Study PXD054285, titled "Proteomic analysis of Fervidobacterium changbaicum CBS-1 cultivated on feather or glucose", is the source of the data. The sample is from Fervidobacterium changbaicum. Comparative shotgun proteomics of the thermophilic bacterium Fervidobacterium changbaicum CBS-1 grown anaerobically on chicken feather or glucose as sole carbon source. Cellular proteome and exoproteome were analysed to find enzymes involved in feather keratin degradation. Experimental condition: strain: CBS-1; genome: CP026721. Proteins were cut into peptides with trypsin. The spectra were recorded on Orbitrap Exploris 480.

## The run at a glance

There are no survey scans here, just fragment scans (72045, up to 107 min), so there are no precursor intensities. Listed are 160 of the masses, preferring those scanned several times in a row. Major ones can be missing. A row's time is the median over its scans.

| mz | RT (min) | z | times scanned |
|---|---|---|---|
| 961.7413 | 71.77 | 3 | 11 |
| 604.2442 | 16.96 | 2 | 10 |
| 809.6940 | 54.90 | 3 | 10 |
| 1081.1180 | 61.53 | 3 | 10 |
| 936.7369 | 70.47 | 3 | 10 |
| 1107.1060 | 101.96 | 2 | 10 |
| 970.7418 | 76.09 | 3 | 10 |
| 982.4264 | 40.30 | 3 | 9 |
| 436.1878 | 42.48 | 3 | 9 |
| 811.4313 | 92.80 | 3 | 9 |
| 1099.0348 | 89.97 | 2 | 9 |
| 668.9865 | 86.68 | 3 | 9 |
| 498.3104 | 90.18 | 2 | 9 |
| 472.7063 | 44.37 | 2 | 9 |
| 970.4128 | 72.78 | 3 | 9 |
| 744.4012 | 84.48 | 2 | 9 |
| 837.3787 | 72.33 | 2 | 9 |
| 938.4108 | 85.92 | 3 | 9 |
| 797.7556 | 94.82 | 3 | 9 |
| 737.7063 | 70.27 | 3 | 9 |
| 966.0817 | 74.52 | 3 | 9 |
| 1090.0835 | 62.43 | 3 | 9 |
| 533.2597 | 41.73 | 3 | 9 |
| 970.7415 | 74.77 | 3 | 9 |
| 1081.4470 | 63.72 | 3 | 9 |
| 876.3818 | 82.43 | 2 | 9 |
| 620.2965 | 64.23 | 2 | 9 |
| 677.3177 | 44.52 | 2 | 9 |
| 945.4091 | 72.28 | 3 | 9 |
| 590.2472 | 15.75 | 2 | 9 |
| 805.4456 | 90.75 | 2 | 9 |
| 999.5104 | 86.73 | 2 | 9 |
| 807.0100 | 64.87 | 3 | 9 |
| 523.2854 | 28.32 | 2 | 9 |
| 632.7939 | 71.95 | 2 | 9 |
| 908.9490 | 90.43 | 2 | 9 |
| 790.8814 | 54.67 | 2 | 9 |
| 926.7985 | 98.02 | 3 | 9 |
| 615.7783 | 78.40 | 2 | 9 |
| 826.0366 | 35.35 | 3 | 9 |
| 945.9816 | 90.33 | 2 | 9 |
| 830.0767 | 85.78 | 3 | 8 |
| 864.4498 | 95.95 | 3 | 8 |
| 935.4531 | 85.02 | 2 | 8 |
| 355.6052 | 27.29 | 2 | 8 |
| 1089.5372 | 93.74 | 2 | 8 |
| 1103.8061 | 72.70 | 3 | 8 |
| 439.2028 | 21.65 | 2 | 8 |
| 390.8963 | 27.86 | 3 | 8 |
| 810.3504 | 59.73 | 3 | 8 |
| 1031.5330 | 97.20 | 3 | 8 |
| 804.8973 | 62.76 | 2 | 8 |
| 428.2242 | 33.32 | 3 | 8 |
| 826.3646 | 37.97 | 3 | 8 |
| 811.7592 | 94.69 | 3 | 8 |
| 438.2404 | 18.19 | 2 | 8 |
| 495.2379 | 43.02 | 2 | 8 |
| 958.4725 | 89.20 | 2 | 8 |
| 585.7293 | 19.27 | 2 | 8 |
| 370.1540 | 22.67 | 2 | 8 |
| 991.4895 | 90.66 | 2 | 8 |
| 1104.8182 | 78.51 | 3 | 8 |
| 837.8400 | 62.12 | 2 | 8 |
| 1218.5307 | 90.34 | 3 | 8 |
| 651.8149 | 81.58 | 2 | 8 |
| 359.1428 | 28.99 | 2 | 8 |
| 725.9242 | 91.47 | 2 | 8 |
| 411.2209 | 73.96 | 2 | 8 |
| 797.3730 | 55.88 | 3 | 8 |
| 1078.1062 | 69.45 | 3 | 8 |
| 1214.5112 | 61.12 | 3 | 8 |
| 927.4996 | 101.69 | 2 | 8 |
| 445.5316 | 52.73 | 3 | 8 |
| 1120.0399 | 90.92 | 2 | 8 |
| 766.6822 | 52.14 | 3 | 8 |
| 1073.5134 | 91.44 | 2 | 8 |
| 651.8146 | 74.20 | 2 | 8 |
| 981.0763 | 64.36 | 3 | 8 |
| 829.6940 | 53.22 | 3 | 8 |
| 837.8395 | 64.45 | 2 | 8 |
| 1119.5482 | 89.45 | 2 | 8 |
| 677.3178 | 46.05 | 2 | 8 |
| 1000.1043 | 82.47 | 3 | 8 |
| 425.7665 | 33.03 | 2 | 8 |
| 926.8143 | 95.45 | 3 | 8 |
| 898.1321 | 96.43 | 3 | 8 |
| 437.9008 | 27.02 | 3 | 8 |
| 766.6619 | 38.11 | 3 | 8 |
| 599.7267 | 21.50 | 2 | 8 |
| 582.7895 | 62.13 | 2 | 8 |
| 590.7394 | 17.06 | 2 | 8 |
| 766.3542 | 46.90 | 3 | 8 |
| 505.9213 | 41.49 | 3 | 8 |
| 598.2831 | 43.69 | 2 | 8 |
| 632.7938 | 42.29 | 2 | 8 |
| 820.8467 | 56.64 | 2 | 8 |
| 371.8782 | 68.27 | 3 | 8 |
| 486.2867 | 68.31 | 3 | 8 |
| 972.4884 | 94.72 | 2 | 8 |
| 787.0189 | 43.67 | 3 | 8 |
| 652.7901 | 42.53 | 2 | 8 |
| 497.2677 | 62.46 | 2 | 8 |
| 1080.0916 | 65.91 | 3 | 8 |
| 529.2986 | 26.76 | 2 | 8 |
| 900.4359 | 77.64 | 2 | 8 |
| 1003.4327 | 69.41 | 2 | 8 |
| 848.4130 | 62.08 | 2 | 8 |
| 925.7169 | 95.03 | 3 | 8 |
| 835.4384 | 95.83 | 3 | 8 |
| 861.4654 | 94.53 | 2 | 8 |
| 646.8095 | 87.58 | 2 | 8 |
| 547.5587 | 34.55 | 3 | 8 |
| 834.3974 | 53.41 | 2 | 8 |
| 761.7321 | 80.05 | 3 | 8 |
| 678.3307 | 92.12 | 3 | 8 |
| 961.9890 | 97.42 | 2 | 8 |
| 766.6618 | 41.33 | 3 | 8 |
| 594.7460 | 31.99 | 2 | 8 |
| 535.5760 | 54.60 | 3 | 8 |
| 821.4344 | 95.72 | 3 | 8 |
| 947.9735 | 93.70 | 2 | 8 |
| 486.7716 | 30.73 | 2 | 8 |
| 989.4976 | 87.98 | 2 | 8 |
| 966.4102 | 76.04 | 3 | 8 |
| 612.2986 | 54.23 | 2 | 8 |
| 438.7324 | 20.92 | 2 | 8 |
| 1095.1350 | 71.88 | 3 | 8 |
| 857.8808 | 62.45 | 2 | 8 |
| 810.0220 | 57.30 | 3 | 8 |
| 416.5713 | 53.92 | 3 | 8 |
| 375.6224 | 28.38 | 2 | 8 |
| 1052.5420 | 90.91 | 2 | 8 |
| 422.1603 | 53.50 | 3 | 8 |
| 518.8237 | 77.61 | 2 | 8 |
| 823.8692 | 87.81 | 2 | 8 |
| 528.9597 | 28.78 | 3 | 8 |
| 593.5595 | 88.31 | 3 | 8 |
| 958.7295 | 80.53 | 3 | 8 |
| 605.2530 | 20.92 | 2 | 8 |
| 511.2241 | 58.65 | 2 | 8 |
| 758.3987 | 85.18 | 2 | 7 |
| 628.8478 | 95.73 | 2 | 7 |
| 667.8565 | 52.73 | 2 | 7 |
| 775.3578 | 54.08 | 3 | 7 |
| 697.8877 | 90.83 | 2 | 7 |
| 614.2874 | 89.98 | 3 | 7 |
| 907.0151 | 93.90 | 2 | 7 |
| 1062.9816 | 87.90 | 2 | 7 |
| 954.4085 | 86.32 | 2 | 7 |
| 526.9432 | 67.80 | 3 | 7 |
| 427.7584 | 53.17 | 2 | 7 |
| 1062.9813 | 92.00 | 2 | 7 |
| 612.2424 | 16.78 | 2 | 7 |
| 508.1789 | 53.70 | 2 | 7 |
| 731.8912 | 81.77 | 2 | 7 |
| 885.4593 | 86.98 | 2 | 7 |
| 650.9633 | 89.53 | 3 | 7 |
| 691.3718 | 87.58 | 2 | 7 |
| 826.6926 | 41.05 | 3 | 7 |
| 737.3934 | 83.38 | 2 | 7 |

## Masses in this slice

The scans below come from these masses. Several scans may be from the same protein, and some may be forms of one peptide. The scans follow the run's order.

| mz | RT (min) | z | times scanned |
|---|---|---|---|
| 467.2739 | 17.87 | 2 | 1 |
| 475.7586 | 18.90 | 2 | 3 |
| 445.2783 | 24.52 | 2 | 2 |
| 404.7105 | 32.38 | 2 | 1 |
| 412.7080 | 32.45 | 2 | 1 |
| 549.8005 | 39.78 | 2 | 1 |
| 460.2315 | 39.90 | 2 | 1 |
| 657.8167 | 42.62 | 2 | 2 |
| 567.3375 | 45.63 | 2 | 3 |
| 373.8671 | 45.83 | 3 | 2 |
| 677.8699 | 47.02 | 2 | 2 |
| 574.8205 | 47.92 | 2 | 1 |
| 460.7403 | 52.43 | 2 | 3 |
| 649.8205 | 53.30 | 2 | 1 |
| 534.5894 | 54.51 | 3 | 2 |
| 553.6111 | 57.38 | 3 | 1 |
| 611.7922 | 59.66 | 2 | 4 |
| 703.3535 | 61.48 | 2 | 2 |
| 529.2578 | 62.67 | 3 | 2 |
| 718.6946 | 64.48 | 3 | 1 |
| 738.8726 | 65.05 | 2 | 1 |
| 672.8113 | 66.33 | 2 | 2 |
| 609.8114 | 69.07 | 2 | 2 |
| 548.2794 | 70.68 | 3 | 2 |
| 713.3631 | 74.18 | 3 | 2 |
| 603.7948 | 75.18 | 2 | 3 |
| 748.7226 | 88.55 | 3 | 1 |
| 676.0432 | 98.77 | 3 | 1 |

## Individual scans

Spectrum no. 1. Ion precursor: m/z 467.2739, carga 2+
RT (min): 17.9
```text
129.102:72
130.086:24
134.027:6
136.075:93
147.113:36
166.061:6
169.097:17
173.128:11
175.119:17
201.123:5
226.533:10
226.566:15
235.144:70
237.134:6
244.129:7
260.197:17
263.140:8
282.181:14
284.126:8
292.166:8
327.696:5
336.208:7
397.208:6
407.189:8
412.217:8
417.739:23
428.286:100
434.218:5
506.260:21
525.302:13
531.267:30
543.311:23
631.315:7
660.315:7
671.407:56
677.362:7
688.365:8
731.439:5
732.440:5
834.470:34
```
Top candidate: VYKDPALK
How sure: very strong
Other possibilities: none found
Fragment annotation:
y1-18 129.102
y1-17 130.086
Y immonium 136.075
y1 147.113
int. PA 169.097
a2 235.144
int. KD 244.129
y2 260.197
b2 263.140
int. PAL 282.181
int. DPA 284.126
int. YK 292.166
y6-17(2+) 327.696
y6(2+) 336.208
int. DPAL 397.208
int. YKD 407.189
int. KDPA 412.217
y7(2+) 417.739
y4 428.286
b4 506.260
y5-18 525.302
y5 543.311
y6 671.407
y7 834.470

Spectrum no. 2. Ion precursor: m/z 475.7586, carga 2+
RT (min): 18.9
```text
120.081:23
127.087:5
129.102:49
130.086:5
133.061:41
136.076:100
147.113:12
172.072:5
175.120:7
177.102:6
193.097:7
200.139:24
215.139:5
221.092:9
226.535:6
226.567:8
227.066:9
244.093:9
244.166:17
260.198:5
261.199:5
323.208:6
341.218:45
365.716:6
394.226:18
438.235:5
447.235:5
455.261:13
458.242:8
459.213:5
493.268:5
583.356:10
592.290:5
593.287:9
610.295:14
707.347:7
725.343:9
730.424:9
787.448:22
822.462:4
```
Top candidate: YGFKNPPK
How sure: very strong
Other possibilities: none found
Fragment annotation:
F immonium 120.081
y1-18 129.102
y1-17 130.086
Y immonium 136.076
y1 147.113
a2 193.097
b2 221.092
y2 244.166
y3-18 323.208
y3 341.218
y6(2+) 365.716
y7(2+) 394.226
y4-17 438.235
int. GFKN 447.235
y4 455.261
y5 583.356
b5-18 592.290
b5 610.295
b6 707.347
y6 730.424
y7 787.448

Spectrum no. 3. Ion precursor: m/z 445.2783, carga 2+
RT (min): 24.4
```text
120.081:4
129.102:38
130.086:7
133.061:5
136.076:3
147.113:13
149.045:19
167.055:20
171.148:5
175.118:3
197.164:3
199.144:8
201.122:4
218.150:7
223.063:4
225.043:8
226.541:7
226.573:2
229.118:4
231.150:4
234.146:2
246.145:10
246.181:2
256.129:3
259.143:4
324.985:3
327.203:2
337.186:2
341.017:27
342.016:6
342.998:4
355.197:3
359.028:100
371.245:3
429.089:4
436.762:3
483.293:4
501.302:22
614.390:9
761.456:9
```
Top candidate: KFLPGTVK
How sure: very strong
Other possibilities: none found
Fragment annotation:
F immonium 120.081
y1-18 129.102
y1-17 130.086
y1 147.113
y2 246.181
int. PGT 256.129
b2-17 259.143
int. PGTV 355.197
b3-18 371.245
precursor-17(2+) 436.762
y5-18 483.293
y5 501.302
y6 614.390
y7 761.456

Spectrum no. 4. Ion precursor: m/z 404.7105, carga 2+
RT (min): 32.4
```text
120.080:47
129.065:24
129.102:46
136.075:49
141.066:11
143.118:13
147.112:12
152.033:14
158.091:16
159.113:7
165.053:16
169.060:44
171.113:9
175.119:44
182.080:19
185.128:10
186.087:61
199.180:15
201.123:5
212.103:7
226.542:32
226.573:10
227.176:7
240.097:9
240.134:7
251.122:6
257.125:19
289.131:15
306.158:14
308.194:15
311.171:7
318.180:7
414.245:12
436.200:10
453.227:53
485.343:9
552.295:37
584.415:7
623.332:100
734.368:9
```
Top candidate: GQAVFMR
How sure: very strong
Other possibilities: none found
Fragment annotation:
F immonium 120.080
int. AV-28 143.118
a2 158.091
b2-17 169.060
int. AV 171.113
y1 175.119
b2 186.087
b3-17 240.097
b3 257.125
y2-17 289.131
y2 306.158
int. AVF 318.180
y3-17 436.200
y3 453.227
y4 552.295
y5 623.332
y6-17 734.368

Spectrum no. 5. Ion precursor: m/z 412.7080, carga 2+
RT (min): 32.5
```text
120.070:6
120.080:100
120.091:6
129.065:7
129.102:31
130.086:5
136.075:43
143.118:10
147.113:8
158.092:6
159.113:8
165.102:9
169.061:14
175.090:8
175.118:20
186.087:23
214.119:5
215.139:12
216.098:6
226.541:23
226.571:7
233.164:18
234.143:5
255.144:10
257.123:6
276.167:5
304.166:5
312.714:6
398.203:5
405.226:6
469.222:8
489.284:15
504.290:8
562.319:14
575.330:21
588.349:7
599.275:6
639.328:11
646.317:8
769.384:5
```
Compared with scan 4, the neutral mass is about 16.00 Da heavier. Recurring here: scan 4's b2, b3 and y1. Shifted by that mass: that scan's y3 to 469.222, y5 to 639.328.
Top candidate: GQAVFM[+15.9949]R
How sure: strong
Other possibilities: none found
Fragment annotation:
F immonium 120.080
a2 158.092
b2-17 169.061
y1 175.118
b2 186.087
b3 257.123
y3-64 405.226
y3 469.222
y4-64 504.290
y5-64 575.330
y5 639.328

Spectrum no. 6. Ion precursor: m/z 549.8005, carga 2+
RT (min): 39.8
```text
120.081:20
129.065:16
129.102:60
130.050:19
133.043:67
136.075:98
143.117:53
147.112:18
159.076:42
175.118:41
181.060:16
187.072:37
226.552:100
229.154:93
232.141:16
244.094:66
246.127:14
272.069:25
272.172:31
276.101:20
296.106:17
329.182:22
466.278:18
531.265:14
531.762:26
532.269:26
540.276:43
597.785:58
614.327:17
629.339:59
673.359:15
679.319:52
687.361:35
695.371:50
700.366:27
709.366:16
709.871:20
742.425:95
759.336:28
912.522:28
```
Top candidate: DAGILYYRK
How sure: very strong
Other possibilities: none found
Fragment annotation:
y1-18 129.102
Y immonium 136.075
y1 147.112
a2 159.076
b2 187.072
b3 244.094
y3 466.278
y4 629.339
y5 742.425
y7 912.522

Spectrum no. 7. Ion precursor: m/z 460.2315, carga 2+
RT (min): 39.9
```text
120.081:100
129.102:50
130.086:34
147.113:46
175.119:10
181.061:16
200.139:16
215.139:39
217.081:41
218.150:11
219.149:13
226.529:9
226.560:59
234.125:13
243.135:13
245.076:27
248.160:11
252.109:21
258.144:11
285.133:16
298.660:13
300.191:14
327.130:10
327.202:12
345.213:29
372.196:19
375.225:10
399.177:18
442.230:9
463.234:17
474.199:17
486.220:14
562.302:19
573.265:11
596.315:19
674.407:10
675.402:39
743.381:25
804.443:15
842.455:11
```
Top candidate: DELVNMAK
How sure: very strong
Other possibilities: none found
Fragment annotation:
y1-18 129.102
y1-17 130.086
y1 147.113
y2-18 200.139
a2 217.081
y2 218.150
b2 245.076
int. LVN 327.202
y4 463.234
y5 562.302

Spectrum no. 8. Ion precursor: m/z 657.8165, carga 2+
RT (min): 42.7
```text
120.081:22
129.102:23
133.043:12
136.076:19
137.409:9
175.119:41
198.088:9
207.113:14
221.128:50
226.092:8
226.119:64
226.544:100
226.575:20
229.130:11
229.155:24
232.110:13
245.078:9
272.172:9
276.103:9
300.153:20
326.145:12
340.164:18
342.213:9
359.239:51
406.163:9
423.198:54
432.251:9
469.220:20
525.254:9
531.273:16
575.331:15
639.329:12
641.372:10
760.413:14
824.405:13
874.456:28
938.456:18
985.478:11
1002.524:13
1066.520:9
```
Compared with scan 5, the neutral mass is about 490.22 Da heavier. The peaks in common include that scan's y1, y3 and y5.
Top candidate: TFQNGQAVFM[+15.9949]R
How sure: very strong
Other possibilities: none found
Fragment annotation:
F immonium 120.081
y1 175.119
a2 221.128
y3 469.220
y9-17(2+) 525.254
y5-64 575.331
y5 639.329
y7-64 760.413
y7 824.405
y8-64 874.456
y8 938.456
y9 1066.520

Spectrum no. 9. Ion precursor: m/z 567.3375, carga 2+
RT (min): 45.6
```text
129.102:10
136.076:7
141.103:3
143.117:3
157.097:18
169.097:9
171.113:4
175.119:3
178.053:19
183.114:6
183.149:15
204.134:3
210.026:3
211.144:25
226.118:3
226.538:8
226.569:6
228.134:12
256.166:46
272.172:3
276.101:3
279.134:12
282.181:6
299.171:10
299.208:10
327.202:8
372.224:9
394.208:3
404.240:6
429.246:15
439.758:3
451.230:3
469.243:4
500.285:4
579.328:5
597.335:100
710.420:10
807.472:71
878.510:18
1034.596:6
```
Top candidate: VGVAPLPAGPAGK
How sure: very strong
Other possibilities: none found
Fragment annotation:
a2 129.102
int. AP-28 141.103
int. VA-28 143.117
b2 157.097
int. AP 169.097
int. VA 171.113
int. PL-28 183.149
y2 204.134
int. PL 211.144
int. PAG 226.118
int. GVA 228.134
b3 256.166
int. APL 282.181
y7(2+) 299.171
a4 299.208
b4 327.202
y4 372.224
int. PAGPA 394.208
y9(2+) 404.240
y5 429.246
y10(2+) 439.758
int. PAGPAG 451.230
y6 500.285
y7 597.335
y8 710.420
y9 807.472
y10 878.510
y12 1034.596

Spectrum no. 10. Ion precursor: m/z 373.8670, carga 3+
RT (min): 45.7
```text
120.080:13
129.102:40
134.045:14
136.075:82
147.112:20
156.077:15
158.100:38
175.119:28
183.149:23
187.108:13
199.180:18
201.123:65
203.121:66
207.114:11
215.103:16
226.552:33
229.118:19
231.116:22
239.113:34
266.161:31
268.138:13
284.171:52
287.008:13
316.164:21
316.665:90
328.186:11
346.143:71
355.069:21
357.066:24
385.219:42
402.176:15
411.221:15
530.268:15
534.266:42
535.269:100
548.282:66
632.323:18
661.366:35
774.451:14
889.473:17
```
Top candidate: MVDLIYTHK
How sure: very strong
Other possibilities: none found
Fragment annotation:
y1-18 129.102
Y immonium 136.075
y1 147.112
a2 203.121
b2 231.116
y2-18 266.161
y2 284.171
int. VDL 328.186
b3 346.143
y3 385.219
int. YTH 402.176
y4-18 530.268
y4 548.282
y5 661.366
y6 774.451
y7 889.473

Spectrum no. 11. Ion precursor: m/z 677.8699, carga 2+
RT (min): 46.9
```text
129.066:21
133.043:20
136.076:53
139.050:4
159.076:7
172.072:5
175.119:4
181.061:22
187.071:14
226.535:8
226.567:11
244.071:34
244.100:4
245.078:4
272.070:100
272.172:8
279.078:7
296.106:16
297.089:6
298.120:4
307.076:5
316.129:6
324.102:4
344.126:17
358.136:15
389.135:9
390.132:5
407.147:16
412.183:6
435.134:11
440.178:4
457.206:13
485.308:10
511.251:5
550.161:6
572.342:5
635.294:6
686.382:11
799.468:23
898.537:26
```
Top candidate: DAGNVVINSPAAVK
How sure: very strong
Other possibilities: none found
Fragment annotation:
a2 159.076
b2 187.071
b4 358.136
b5-17 440.178
b5 457.206
y5 485.308
y6 572.342
y7 686.382
y8 799.468
y9 898.537

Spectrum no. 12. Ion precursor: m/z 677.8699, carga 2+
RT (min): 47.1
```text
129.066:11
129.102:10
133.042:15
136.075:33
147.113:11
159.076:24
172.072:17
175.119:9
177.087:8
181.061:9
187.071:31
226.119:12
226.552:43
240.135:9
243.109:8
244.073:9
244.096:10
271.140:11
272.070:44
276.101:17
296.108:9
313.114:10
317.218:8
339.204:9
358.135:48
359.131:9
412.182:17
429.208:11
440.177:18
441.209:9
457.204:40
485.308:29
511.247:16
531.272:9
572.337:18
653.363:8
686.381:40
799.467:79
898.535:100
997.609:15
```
Same precursor as scan 11 and at about the same time. Recurring here: that scan's b2, b4, b5, y5, y6, y7, y8 and y9.
Top candidate: DAGNVVINSPAAVK
How sure: very strong
Other possibilities: none found
Fragment annotation:
int. AG 129.066
y1-18 129.102
y1 147.113
a2 159.076
int. GN 172.072
b2 187.071
int. PAA 240.135
int. AGN 243.109
int. GNV 271.140
y3 317.218
int. PAAV 339.204
b4 358.135
a5 429.208
b5-17 440.177
b5 457.204
y5 485.308
y6 572.337
y7 686.381
y8 799.467
y9 898.535
y10 997.609

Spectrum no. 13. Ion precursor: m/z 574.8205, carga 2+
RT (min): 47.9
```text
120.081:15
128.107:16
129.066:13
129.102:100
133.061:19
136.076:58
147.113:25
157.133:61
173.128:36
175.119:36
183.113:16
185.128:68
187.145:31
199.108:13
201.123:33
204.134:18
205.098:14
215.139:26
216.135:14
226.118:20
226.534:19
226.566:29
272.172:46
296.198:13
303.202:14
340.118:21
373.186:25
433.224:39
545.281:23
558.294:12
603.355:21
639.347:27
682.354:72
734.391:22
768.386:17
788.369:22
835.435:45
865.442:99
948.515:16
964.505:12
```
Top candidate: VTITMTAGAVGK
How sure: very strong
Other possibilities: none found
Fragment annotation:
y1-18 129.102
y1 147.113
a2 173.128
b2-18 183.113
b2 201.123
y2 204.134
b3-18 296.198
y3 303.202
y8 734.391
y9 835.435
y10 948.515

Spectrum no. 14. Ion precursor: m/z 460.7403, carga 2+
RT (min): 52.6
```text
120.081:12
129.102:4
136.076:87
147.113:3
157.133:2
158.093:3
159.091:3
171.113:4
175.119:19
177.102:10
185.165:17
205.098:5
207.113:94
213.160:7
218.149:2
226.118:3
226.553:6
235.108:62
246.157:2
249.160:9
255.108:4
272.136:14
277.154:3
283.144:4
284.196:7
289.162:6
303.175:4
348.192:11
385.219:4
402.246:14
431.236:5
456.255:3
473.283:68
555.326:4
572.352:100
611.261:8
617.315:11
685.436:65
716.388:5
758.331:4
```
Top candidate: GFVWQGAR
How sure: strong
Other possibilities: none found
Fragment annotation:
F immonium 120.081
y1-17 158.093
W immonium 159.091
y1 175.119
a2 177.102
b2 205.098
y2 246.157
y3 303.175
y4 431.236
y5 617.315
y6 716.388

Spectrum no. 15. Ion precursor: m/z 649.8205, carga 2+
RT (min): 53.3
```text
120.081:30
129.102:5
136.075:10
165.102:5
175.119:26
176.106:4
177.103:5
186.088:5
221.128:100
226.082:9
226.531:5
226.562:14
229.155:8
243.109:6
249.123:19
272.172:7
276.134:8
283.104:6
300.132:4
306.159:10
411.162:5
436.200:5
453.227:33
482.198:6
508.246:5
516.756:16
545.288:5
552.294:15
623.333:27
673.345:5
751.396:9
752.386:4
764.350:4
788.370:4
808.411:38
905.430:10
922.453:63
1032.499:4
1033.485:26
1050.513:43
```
Relative to scan 8, the neutral mass is about 15.99 Da lighter. The peaks in common include scan 8's y1. Moved by the same mass: that scan's y3 to 453.227, y5 to 623.333, y7 to 808.411, y8 to 922.453, y9 to 1050.513.
Top candidate: TFQNGQAVFMR
How sure: very strong
Other possibilities: none found
Fragment annotation:
F immonium 120.081
y1 175.119
int. GQ 186.088
a2 221.128
int. QN 243.109
b2 249.123
int. FQ 276.134
int. QNG 300.132
y2 306.159
y3-17 436.200
y3 453.227
y4 552.294
y5 623.333
y6 751.396
y7 808.411
y8-17 905.430
y8 922.453
y9-17 1033.485
y9 1050.513

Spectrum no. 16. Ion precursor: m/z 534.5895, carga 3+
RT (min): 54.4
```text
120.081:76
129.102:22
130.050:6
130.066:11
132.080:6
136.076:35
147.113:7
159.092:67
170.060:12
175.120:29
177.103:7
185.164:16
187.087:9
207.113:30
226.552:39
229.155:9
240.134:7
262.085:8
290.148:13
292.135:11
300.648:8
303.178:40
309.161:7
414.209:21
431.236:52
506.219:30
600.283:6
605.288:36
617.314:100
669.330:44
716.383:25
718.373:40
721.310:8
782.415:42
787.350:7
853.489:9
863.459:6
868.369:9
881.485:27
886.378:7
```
Relative to scan 14, the neutral mass is about 681.28 Da heavier. Recurring here: scan 14's y1, y3, y4, y5 and y6. Moved by the same mass: scan 14's b2 to 886.378 (b7 here).
Top candidate: EKNM[+15.9949]YGFVWQGAR
How sure: very strong
Other possibilities: none found
Fragment annotation:
F immonium 120.081
Y immonium 136.076
W immonium 159.092
y1 175.120
b2-18 240.134
int. NM[+15.9949] 262.085
y5-17(2+) 300.648
y3 303.178
y5(2+) 309.161
y4-17 414.209
y4 431.236
y5-17 600.283
y5 617.314
y6 716.383
y7 863.459
b7-18 868.369
b7 886.378

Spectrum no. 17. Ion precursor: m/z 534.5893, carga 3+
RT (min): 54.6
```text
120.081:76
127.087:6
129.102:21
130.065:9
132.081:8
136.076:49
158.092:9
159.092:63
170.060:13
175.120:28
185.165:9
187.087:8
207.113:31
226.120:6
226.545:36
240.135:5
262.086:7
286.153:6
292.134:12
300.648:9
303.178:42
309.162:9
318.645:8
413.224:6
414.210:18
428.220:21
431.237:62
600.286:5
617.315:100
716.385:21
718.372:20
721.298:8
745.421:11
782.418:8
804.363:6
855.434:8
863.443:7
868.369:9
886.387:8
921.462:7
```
The same precursor as scan 16 and at about the same time. Recurring here: scan 16's y1, y3, y4, y5, y5(2+) and y6.
Top candidate: EKNM[+15.9949]YGFVWQGAR
How sure: very strong
Other possibilities: none found
Fragment annotation:
F immonium 120.081
Y immonium 136.076
y1-17 158.092
W immonium 159.092
y1 175.120
b2-18 240.135
int. NM[+15.9949] 262.086
y3-17 286.153
y5-17(2+) 300.648
y3 303.178
y5(2+) 309.162
y4-18 413.224
y4-17 414.210
y4 431.237
y5-17 600.286
y5 617.315
y6 716.385
b6-18 721.298
b7-18 868.369

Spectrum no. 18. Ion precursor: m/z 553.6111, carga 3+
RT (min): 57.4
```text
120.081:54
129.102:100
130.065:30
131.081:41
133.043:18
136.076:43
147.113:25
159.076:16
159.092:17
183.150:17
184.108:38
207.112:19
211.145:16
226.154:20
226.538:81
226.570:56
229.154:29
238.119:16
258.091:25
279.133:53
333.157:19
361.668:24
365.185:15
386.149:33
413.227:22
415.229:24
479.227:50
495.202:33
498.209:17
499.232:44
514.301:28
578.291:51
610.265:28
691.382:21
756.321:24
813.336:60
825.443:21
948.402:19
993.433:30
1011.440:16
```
Top candidate: NPPKTWDELVNM[+15.9949]AK
How sure: strong
Other possibilities: none found
Fragment annotation:
y1-18 129.102
y1 147.113
W immonium 159.092
a2 184.108
y3 365.185
y4-64 415.229
y4 479.227
y5-64 514.301
y5 578.291
y6 691.382

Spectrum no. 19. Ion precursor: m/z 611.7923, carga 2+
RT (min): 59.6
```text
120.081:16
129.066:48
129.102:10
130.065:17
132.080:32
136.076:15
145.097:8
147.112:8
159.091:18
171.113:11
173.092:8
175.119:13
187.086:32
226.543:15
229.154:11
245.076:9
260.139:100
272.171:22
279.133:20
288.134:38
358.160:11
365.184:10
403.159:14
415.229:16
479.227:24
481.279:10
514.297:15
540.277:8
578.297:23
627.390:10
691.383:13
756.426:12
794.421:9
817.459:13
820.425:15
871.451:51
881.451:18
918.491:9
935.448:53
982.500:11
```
Compared with scan 18, the neutral mass is about 436.24 Da lighter. Shared peaks include scan 18's y1, y3, y4, y5 and y6.
Top candidate: TWDELVNM[+15.9949]AK
How sure: very strong
Other possibilities: none found
Fragment annotation:
y1-18 129.102
y1 147.112
W immonium 159.091
a2 260.139
b2 288.134
int. DEL 358.160
y3 365.184
b3 403.159
y4-64 415.229
y4 479.227
y5-64 514.297
y5 578.297
y6 691.383
y7-64 756.426
y7 820.425
y8-64 871.451
y8 935.448

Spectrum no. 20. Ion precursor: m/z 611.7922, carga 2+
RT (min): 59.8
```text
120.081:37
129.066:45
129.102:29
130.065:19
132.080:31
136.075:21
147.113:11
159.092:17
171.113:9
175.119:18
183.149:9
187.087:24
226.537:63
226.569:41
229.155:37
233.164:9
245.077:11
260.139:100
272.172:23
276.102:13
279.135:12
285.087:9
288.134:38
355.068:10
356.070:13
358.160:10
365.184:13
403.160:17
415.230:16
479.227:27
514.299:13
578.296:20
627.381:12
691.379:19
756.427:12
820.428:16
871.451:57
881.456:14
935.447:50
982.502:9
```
Same precursor as scan 19 and at about the same time. Recurring here: scan 19's b3, y1, y3, y4, y5, y6, y7 and y8.
Top candidate: TWDELVNM[+15.9949]AK
How sure: very strong
Other possibilities: none found
Fragment annotation:
y1-18 129.102
y1 147.113
W immonium 159.092
a2 260.139
b2 288.134
int. DEL 358.160
y3 365.184
b3 403.160
y4-64 415.230
y4 479.227
y5-64 514.299
y5 578.296
y6-64 627.381
y6 691.379
y7-64 756.427
y7 820.428
y8-64 871.451
y8 935.447

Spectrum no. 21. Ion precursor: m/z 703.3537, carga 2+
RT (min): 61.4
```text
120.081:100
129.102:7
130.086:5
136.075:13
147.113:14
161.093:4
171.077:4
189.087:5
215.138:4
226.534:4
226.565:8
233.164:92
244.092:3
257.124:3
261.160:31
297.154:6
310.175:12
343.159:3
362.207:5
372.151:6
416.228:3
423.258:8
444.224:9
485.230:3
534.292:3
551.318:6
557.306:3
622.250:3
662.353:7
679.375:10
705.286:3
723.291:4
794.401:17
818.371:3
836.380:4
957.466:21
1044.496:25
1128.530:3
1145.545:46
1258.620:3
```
Top candidate: FLTSYDQQLYK
How sure: very strong
Other possibilities: none found
Fragment annotation:
F immonium 120.081
y1-18 129.102
y1-17 130.086
Y immonium 136.075
y1 147.113
int. TS-28 161.093
int. TS-18 171.077
int. TS 189.087
int. LT 215.138
a2 233.164
int. DQ 244.092
int. QQ 257.124
b2 261.160
y2 310.175
b3 362.207
int. DQQ 372.151
y3 423.258
y4-17 534.292
y4 551.318
y5-17 662.353
y5 679.375
y6 794.401
y7 957.466
y8 1044.496
y9 1145.545
y10 1258.620

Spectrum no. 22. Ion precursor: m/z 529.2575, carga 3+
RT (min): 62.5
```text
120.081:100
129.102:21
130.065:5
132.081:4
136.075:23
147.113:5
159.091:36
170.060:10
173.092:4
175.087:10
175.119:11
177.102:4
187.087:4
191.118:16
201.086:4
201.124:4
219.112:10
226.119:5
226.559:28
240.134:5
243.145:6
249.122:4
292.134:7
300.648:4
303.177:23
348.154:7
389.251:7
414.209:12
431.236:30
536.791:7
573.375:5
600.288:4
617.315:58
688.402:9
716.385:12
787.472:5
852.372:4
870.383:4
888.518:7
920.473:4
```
Compared with scan 17, the neutral mass is about 16.00 Da lighter. Shared peaks include scan 17's y1, y3, y4, y5 and y6.
Top candidate: EKNMYGFVWQGAR
How sure: very strong
Other possibilities: none found
Fragment annotation:
F immonium 120.081
Y immonium 136.075
W immonium 159.091
y1 175.119
b2-18 240.134
int. KN 243.145
y5-17(2+) 300.648
y3 303.177
y4-17 414.209
y4 431.236
y5-17 600.288
y5 617.315
y6 716.385
b7-18 852.372
b7 870.383
y8 920.473

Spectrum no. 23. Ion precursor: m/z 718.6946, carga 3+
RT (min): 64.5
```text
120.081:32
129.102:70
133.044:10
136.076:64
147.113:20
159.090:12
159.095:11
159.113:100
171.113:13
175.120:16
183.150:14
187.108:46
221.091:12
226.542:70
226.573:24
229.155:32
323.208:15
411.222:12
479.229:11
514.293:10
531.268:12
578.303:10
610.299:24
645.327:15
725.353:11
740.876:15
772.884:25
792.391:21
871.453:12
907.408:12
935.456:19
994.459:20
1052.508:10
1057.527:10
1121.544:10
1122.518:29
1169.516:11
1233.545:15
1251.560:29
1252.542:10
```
Against scan 18, the neutral mass is about 495.25 Da heavier. Recurring here: that scan's y1, y4 and y5.
Top candidate: YGFKNPPKTWDELVNM[+15.9949]AK
How sure: strong
Other possibilities: none found
Fragment annotation:
F immonium 120.081
y1-18 129.102
Y immonium 136.076
y1 147.113
W immonium 159.090
b2 221.091
int. PPK 323.208
y4 479.229
y5 578.303
b5 610.299
y13(2+) 772.884
y8-64 871.453
y8 935.456
y9-64 1057.527
y9 1121.544
Further peaks fit a co-eluting peptide: SVEGASDFSFTYK, charge 2, m/z 719.33; its peaks: b2 187.108, y3 411.222, y5 645.327, y6 792.391, y8 994.459, y10 1122.518, y11 1251.560

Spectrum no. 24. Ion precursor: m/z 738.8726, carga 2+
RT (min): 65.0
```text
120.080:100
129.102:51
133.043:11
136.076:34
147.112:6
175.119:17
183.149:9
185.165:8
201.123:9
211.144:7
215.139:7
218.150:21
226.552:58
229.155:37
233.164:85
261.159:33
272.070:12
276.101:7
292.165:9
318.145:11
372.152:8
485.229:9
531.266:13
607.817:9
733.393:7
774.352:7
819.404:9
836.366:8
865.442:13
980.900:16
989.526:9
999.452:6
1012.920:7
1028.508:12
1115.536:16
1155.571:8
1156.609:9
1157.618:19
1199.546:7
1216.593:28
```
Relative to scan 21, this peptide measures about 71.04 Da heavier. Shared peaks include scan 21's b2. Shifted by that mass: scan 21's y1 to 218.150 (y2 here), y6 to 865.442 (y7 here), y7 to 1028.508 (y8 here), y8 to 1115.536 (y9 here), y9 to 1216.593 (y10 here).
Top candidate: FLTSYDQQLYKA
How sure: strong
Other possibilities: none found
Fragment annotation:
F immonium 120.080
Y immonium 136.076
y2-17 201.123
int. LT 215.139
y2 218.150
a2 233.164
b2 261.159
int. YK 292.165
int. DQQ 372.152
y6-17 733.393
y7 865.442
y8 1028.508
y9 1115.536
y10 1216.593

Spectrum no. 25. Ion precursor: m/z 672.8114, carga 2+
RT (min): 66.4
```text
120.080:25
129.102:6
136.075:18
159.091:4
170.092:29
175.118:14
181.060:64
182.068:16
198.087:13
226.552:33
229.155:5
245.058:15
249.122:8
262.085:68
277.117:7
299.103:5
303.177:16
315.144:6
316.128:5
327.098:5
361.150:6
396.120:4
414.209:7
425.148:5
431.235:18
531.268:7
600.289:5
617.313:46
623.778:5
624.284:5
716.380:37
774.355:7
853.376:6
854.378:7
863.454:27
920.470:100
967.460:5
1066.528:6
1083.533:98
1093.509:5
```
Compared with scan 17, this peptide measures about 257.14 Da lighter. Shared peaks include that scan's y1, y3, y4, y5 and y6.
Top candidate: NM[+15.9949]YGFVWQGAR
How sure: very strong
Other possibilities: none found
Fragment annotation:
F immonium 120.080
Y immonium 136.075
W immonium 159.091
y1 175.118
b2-64 198.087
b2-17 245.058
b2 262.085
y3 303.177
int. WQ 315.144
b3-64 361.150
y4-17 414.209
b3 425.148
y4 431.235
y5-17 600.289
y5 617.313
y6 716.380
y7 863.454
y8 920.470
y9 1083.533

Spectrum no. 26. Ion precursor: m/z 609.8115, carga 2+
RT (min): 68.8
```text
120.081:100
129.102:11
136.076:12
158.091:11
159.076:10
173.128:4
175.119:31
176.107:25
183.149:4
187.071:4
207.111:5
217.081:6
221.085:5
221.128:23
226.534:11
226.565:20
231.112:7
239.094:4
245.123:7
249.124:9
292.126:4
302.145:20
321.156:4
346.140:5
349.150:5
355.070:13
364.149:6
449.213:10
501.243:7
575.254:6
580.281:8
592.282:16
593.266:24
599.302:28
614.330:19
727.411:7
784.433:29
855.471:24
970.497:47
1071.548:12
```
Top candidate: FTDAGILYYR
How sure: very strong
Other possibilities: none found
Fragment annotation:
F immonium 120.081
Y immonium 136.076
y1-17 158.091
int. DA-28 159.076
y1 175.119
int. DA 187.071
int. TD 217.081
a2 221.128
b2-18 231.112
b2 249.124
y2-17 321.156
b3-18 346.140
b3 364.149
y3 501.243
y4 614.330
y5 727.411
y6 784.433
y7 855.471
y8 970.497
y9 1071.548

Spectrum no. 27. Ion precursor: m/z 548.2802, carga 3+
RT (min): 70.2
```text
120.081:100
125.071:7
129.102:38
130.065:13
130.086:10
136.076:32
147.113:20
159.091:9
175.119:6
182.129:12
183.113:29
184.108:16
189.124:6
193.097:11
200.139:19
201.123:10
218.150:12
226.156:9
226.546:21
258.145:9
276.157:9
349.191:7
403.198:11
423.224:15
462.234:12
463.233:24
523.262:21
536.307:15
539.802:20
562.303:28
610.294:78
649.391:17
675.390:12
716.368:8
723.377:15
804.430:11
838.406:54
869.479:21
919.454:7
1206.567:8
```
Compared with scan 18, this peptide measures about 15.99 Da lighter. Recurring here: that scan's y1. Shifted by that mass: scan 18's y3 to 349.191, y4 to 463.233, y5 to 562.303, y6 to 675.390.
Top candidate: NPPKTWDELVNMAK
How sure: very strong
Other possibilities: none found
Fragment annotation:
y1-18 129.102
y1-17 130.086
y1 147.113
W immonium 159.091
a2 184.108
y2-18 200.139
y2-17 201.123
y2 218.150
y3 349.191
y4 463.233
y5 562.303
y6 675.390
y12(2+) 716.368
y7 804.430
y8 919.454

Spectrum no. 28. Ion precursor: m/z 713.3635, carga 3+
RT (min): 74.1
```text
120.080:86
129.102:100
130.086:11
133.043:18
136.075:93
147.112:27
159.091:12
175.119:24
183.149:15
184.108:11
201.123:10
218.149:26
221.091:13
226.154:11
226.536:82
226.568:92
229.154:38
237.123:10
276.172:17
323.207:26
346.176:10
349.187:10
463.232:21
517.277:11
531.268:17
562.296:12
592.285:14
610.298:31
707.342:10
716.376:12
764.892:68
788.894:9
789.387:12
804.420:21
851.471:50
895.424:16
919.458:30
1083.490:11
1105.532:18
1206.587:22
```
Relative to scan 23, the neutral mass is about 15.99 Da lighter. Shared peaks include that scan's b2, b5 and y1. Shifted by that mass, divided by the ion's charge: scan 23's y4 to 463.232, y5 to 562.296, y8 to 919.458, y9 to 1105.532, y13(2+) to 764.892.
Top candidate: YGFKNPPKTWDELVNMAK
How sure: very strong
Other possibilities: none found
Fragment annotation:
F immonium 120.080
y1-18 129.102
y1-17 130.086
Y immonium 136.075
y1 147.112
W immonium 159.091
y2-17 201.123
y2 218.149
b2 221.091
int. PK 226.154
int. FK 276.172
int. PPK 323.207
y3 349.187
y4 463.232
b9(2+) 517.277
y5 562.296
b5-18 592.285
b5 610.298
b6 707.342
y12(2+) 716.376
y13(2+) 764.892
b13(2+) 788.894
y8 919.458
y9 1105.532
y10 1206.587

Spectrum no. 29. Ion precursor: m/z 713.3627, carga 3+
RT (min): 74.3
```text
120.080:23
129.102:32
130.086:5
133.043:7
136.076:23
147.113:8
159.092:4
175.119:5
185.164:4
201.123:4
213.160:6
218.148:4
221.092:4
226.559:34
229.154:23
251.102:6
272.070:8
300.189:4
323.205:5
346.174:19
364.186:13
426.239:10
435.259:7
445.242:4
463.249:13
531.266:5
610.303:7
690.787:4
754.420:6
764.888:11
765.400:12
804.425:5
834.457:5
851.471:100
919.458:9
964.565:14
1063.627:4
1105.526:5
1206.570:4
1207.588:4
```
The same precursor as scan 28 and at about the same time. Recurring here: scan 28's b2, b5, y1, y2, y8, y9, y10 and y13(2+).
Top candidate: YGFKNPPKTWDELVNMAK
How sure: strong
Other possibilities: none found
Fragment annotation:
F immonium 120.080
y1-18 129.102
y1-17 130.086
Y immonium 136.076
y1 147.113
W immonium 159.092
y2-17 201.123
y2 218.148
b2 221.092
int. PPK 323.205
b5 610.303
y13(2+) 764.888
y7 804.425
y8 919.458
y9 1105.526
y10 1206.570
Further peaks fit a co-eluting peptide: YSIVIPPPNITGR, charge 2, m/z 713.91; its peaks: y1 175.119, b2 251.102, b3 364.186, y7 754.420, y8 851.471, y10 1063.627

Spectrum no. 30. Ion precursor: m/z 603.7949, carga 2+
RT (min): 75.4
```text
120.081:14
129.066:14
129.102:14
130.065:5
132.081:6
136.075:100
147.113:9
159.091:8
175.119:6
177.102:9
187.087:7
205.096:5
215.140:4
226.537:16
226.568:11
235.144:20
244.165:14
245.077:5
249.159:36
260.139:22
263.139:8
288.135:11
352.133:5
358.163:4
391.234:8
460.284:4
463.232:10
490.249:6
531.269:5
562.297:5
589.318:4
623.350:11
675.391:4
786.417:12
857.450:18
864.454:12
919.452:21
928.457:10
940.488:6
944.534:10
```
Compared with scan 20, this peptide measures about 15.99 Da lighter. Shared peaks include scan 20's b2 and y1. Shifted by that mass: scan 20's y4 to 463.232, y5 to 562.297, y6 to 675.391, y8 to 919.452.
Top candidate: TWDELVNMAK
How sure: very strong
Other possibilities: none found
Fragment annotation:
y1-18 129.102
y1 147.113
W immonium 159.091
a2 260.139
b2 288.135
int. DEL 358.163
y4 463.232
y5 562.297
y6 675.391
y7-18 786.417
y8 919.452

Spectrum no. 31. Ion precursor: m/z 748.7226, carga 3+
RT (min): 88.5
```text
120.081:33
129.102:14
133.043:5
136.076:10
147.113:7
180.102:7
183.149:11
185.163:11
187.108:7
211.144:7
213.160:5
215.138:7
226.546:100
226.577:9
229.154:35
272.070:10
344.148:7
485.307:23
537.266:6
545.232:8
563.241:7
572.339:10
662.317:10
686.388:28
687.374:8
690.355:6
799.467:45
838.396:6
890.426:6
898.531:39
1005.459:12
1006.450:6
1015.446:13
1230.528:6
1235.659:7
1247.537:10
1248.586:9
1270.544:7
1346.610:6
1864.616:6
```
Relative to scan 11, the neutral mass is about 889.42 Da heavier. The peaks in common include scan 11's y5, y6, y7, y8 and y9. Moved by the same mass: scan 11's b4 to 1247.537 (b13 here), b5 to 1346.610 (b14 here).
Top candidate: VSFGGDVLDDAGNVVINSPAAVK
How sure: very strong
Other possibilities: none found
Fragment annotation:
F immonium 120.081
y1-18 129.102
y1 147.113
int. VL-28 185.163
b2 187.108
int. VL 213.160
y2-17 229.154
int. LDD 344.148
y5 485.307
b6-18 545.232
b6 563.241
y6 572.339
b7 662.317
y7 686.388
y8 799.467
b9 890.426
y9 898.531
b10 1005.459
b13-17 1230.528
b13 1247.537
b14 1346.610

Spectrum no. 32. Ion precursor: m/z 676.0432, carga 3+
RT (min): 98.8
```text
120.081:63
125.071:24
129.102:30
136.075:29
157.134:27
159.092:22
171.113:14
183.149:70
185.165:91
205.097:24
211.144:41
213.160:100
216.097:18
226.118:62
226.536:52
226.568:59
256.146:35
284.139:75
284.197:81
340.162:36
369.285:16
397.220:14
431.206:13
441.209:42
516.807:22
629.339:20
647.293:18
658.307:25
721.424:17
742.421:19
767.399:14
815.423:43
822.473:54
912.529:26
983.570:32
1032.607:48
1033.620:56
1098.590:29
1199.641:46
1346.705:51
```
Compared with scan 6, this peptide measures about 927.52 Da heavier. The peaks in common include that scan's y4, y5 and y7.
Top candidate: IVAIPWFTDAGILYYRK
How sure: very strong
Other possibilities: none found
Fragment annotation:
F immonium 120.081
y1-18 129.102
Y immonium 136.075
W immonium 159.092
int. VA 171.113
int. IP-28 183.149
a2 185.165
int. IP 211.144
b2 213.160
int. PW-28 256.146
int. PW 284.139
b3 284.197
int. IPW 397.220
int. PWF 431.206
y4 629.339
y5 742.421
y13(2+) 815.423
y7 912.529
y8 983.570
y9 1098.590
y10 1199.641
y11 1346.705

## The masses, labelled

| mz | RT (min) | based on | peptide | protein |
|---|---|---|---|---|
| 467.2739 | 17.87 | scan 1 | VYKDPALK | ABC transporter substrate-binding protein (A0ABX5QVM0) |
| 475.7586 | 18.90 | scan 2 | YGFKNPPK | ABC transporter substrate-binding protein (A0ABX5QVM0) |
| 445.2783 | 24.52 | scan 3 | KFLPGTVK | ABC transporter substrate-binding protein (A0ABX5QVM0) |
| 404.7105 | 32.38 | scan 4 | GQAVFMR | ABC transporter substrate-binding protein (A0ABX5QVM0) |
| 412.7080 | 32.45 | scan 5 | GQAVFM[+15.9949]R | ABC transporter substrate-binding protein (A0ABX5QVM0) |
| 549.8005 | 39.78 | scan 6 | DAGILYYRK | ABC transporter substrate-binding protein (A0ABX5QVM0) |
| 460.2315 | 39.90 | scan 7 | DELVNMAK | ABC transporter substrate-binding protein (A0ABX5QVM0) |
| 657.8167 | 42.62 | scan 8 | TFQNGQAVFM[+15.9949]R | ABC transporter substrate-binding protein (A0ABX5QVM0) |
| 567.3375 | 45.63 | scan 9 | VGVAPLPAGPAGK | ABC transporter substrate-binding protein (A0ABX5QVM0) |
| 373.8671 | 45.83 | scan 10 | MVDLIYTHK | ABC transporter substrate-binding protein (A0ABX5QVM0) |
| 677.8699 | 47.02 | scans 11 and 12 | DAGNVVINSPAAVK | ABC transporter substrate-binding protein (A0ABX5QVM0) |
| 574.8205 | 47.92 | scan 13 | VTITMTAGAVGK | ABC transporter substrate-binding protein (A0ABX5QVM0) |
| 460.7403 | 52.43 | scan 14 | GFVWQGAR | ABC transporter substrate-binding protein (A0ABX5QVM0) |
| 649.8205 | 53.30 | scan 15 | TFQNGQAVFMR | ABC transporter substrate-binding protein (A0ABX5QVM0) |
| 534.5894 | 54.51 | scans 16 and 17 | EKNM[+15.9949]YGFVWQGAR | ABC transporter substrate-binding protein (A0ABX5QVM0) |
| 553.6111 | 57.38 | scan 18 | NPPKTWDELVNM[+15.9949]AK | ABC transporter substrate-binding protein (A0ABX5QVM0) |
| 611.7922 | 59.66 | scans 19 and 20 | TWDELVNM[+15.9949]AK | ABC transporter substrate-binding protein (A0ABX5QVM0) |
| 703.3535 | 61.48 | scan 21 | FLTSYDQQLYK | ABC transporter substrate-binding protein (A0ABX5QVM0) |
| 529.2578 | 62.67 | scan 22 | EKNMYGFVWQGAR | ABC transporter substrate-binding protein (A0ABX5QVM0) |
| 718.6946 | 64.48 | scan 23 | YGFKNPPKTWDELVNM[+15.9949]AK | ABC transporter substrate-binding protein (A0ABX5QVM0) |
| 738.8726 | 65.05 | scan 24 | FLTSYDQQLYKA | ABC transporter substrate-binding protein (A0ABX5QVM0) |
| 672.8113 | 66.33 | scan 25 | NM[+15.9949]YGFVWQGAR | ABC transporter substrate-binding protein (A0ABX5QVM0) |
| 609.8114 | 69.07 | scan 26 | FTDAGILYYR | ABC transporter substrate-binding protein (A0ABX5QVM0) |
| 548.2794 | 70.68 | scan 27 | NPPKTWDELVNMAK | ABC transporter substrate-binding protein (A0ABX5QVM0) |
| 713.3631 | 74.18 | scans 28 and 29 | YGFKNPPKTWDELVNMAK | ABC transporter substrate-binding protein (A0ABX5QVM0) |
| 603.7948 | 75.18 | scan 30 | TWDELVNMAK | ABC transporter substrate-binding protein (A0ABX5QVM0) |
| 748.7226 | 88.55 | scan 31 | VSFGGDVLDDAGNVVINSPAAVK | ABC transporter substrate-binding protein (A0ABX5QVM0) |
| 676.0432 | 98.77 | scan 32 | IVAIPWFTDAGILYYRK | ABC transporter substrate-binding protein (A0ABX5QVM0) |

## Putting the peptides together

- Scans 1, 2, 3, 4, 5, 6, 7, 8, 9, 10, 11, 12, 13, 14, 15, 16, 17, 18, 19, 20, 21, 22, 23, 24, 25, 26, 27, 28, 29, 30, 31 and 32: 22 peptides of ABC transporter substrate-binding protein (CBS1_00235, A0ABX5QVM0). These scans cover residues 23-34, 113-120, 128-144, 150-167, 173-185, 198-220, 225-233, 250-260, 281-293, 323-334 and 346-353 of its 416 residues.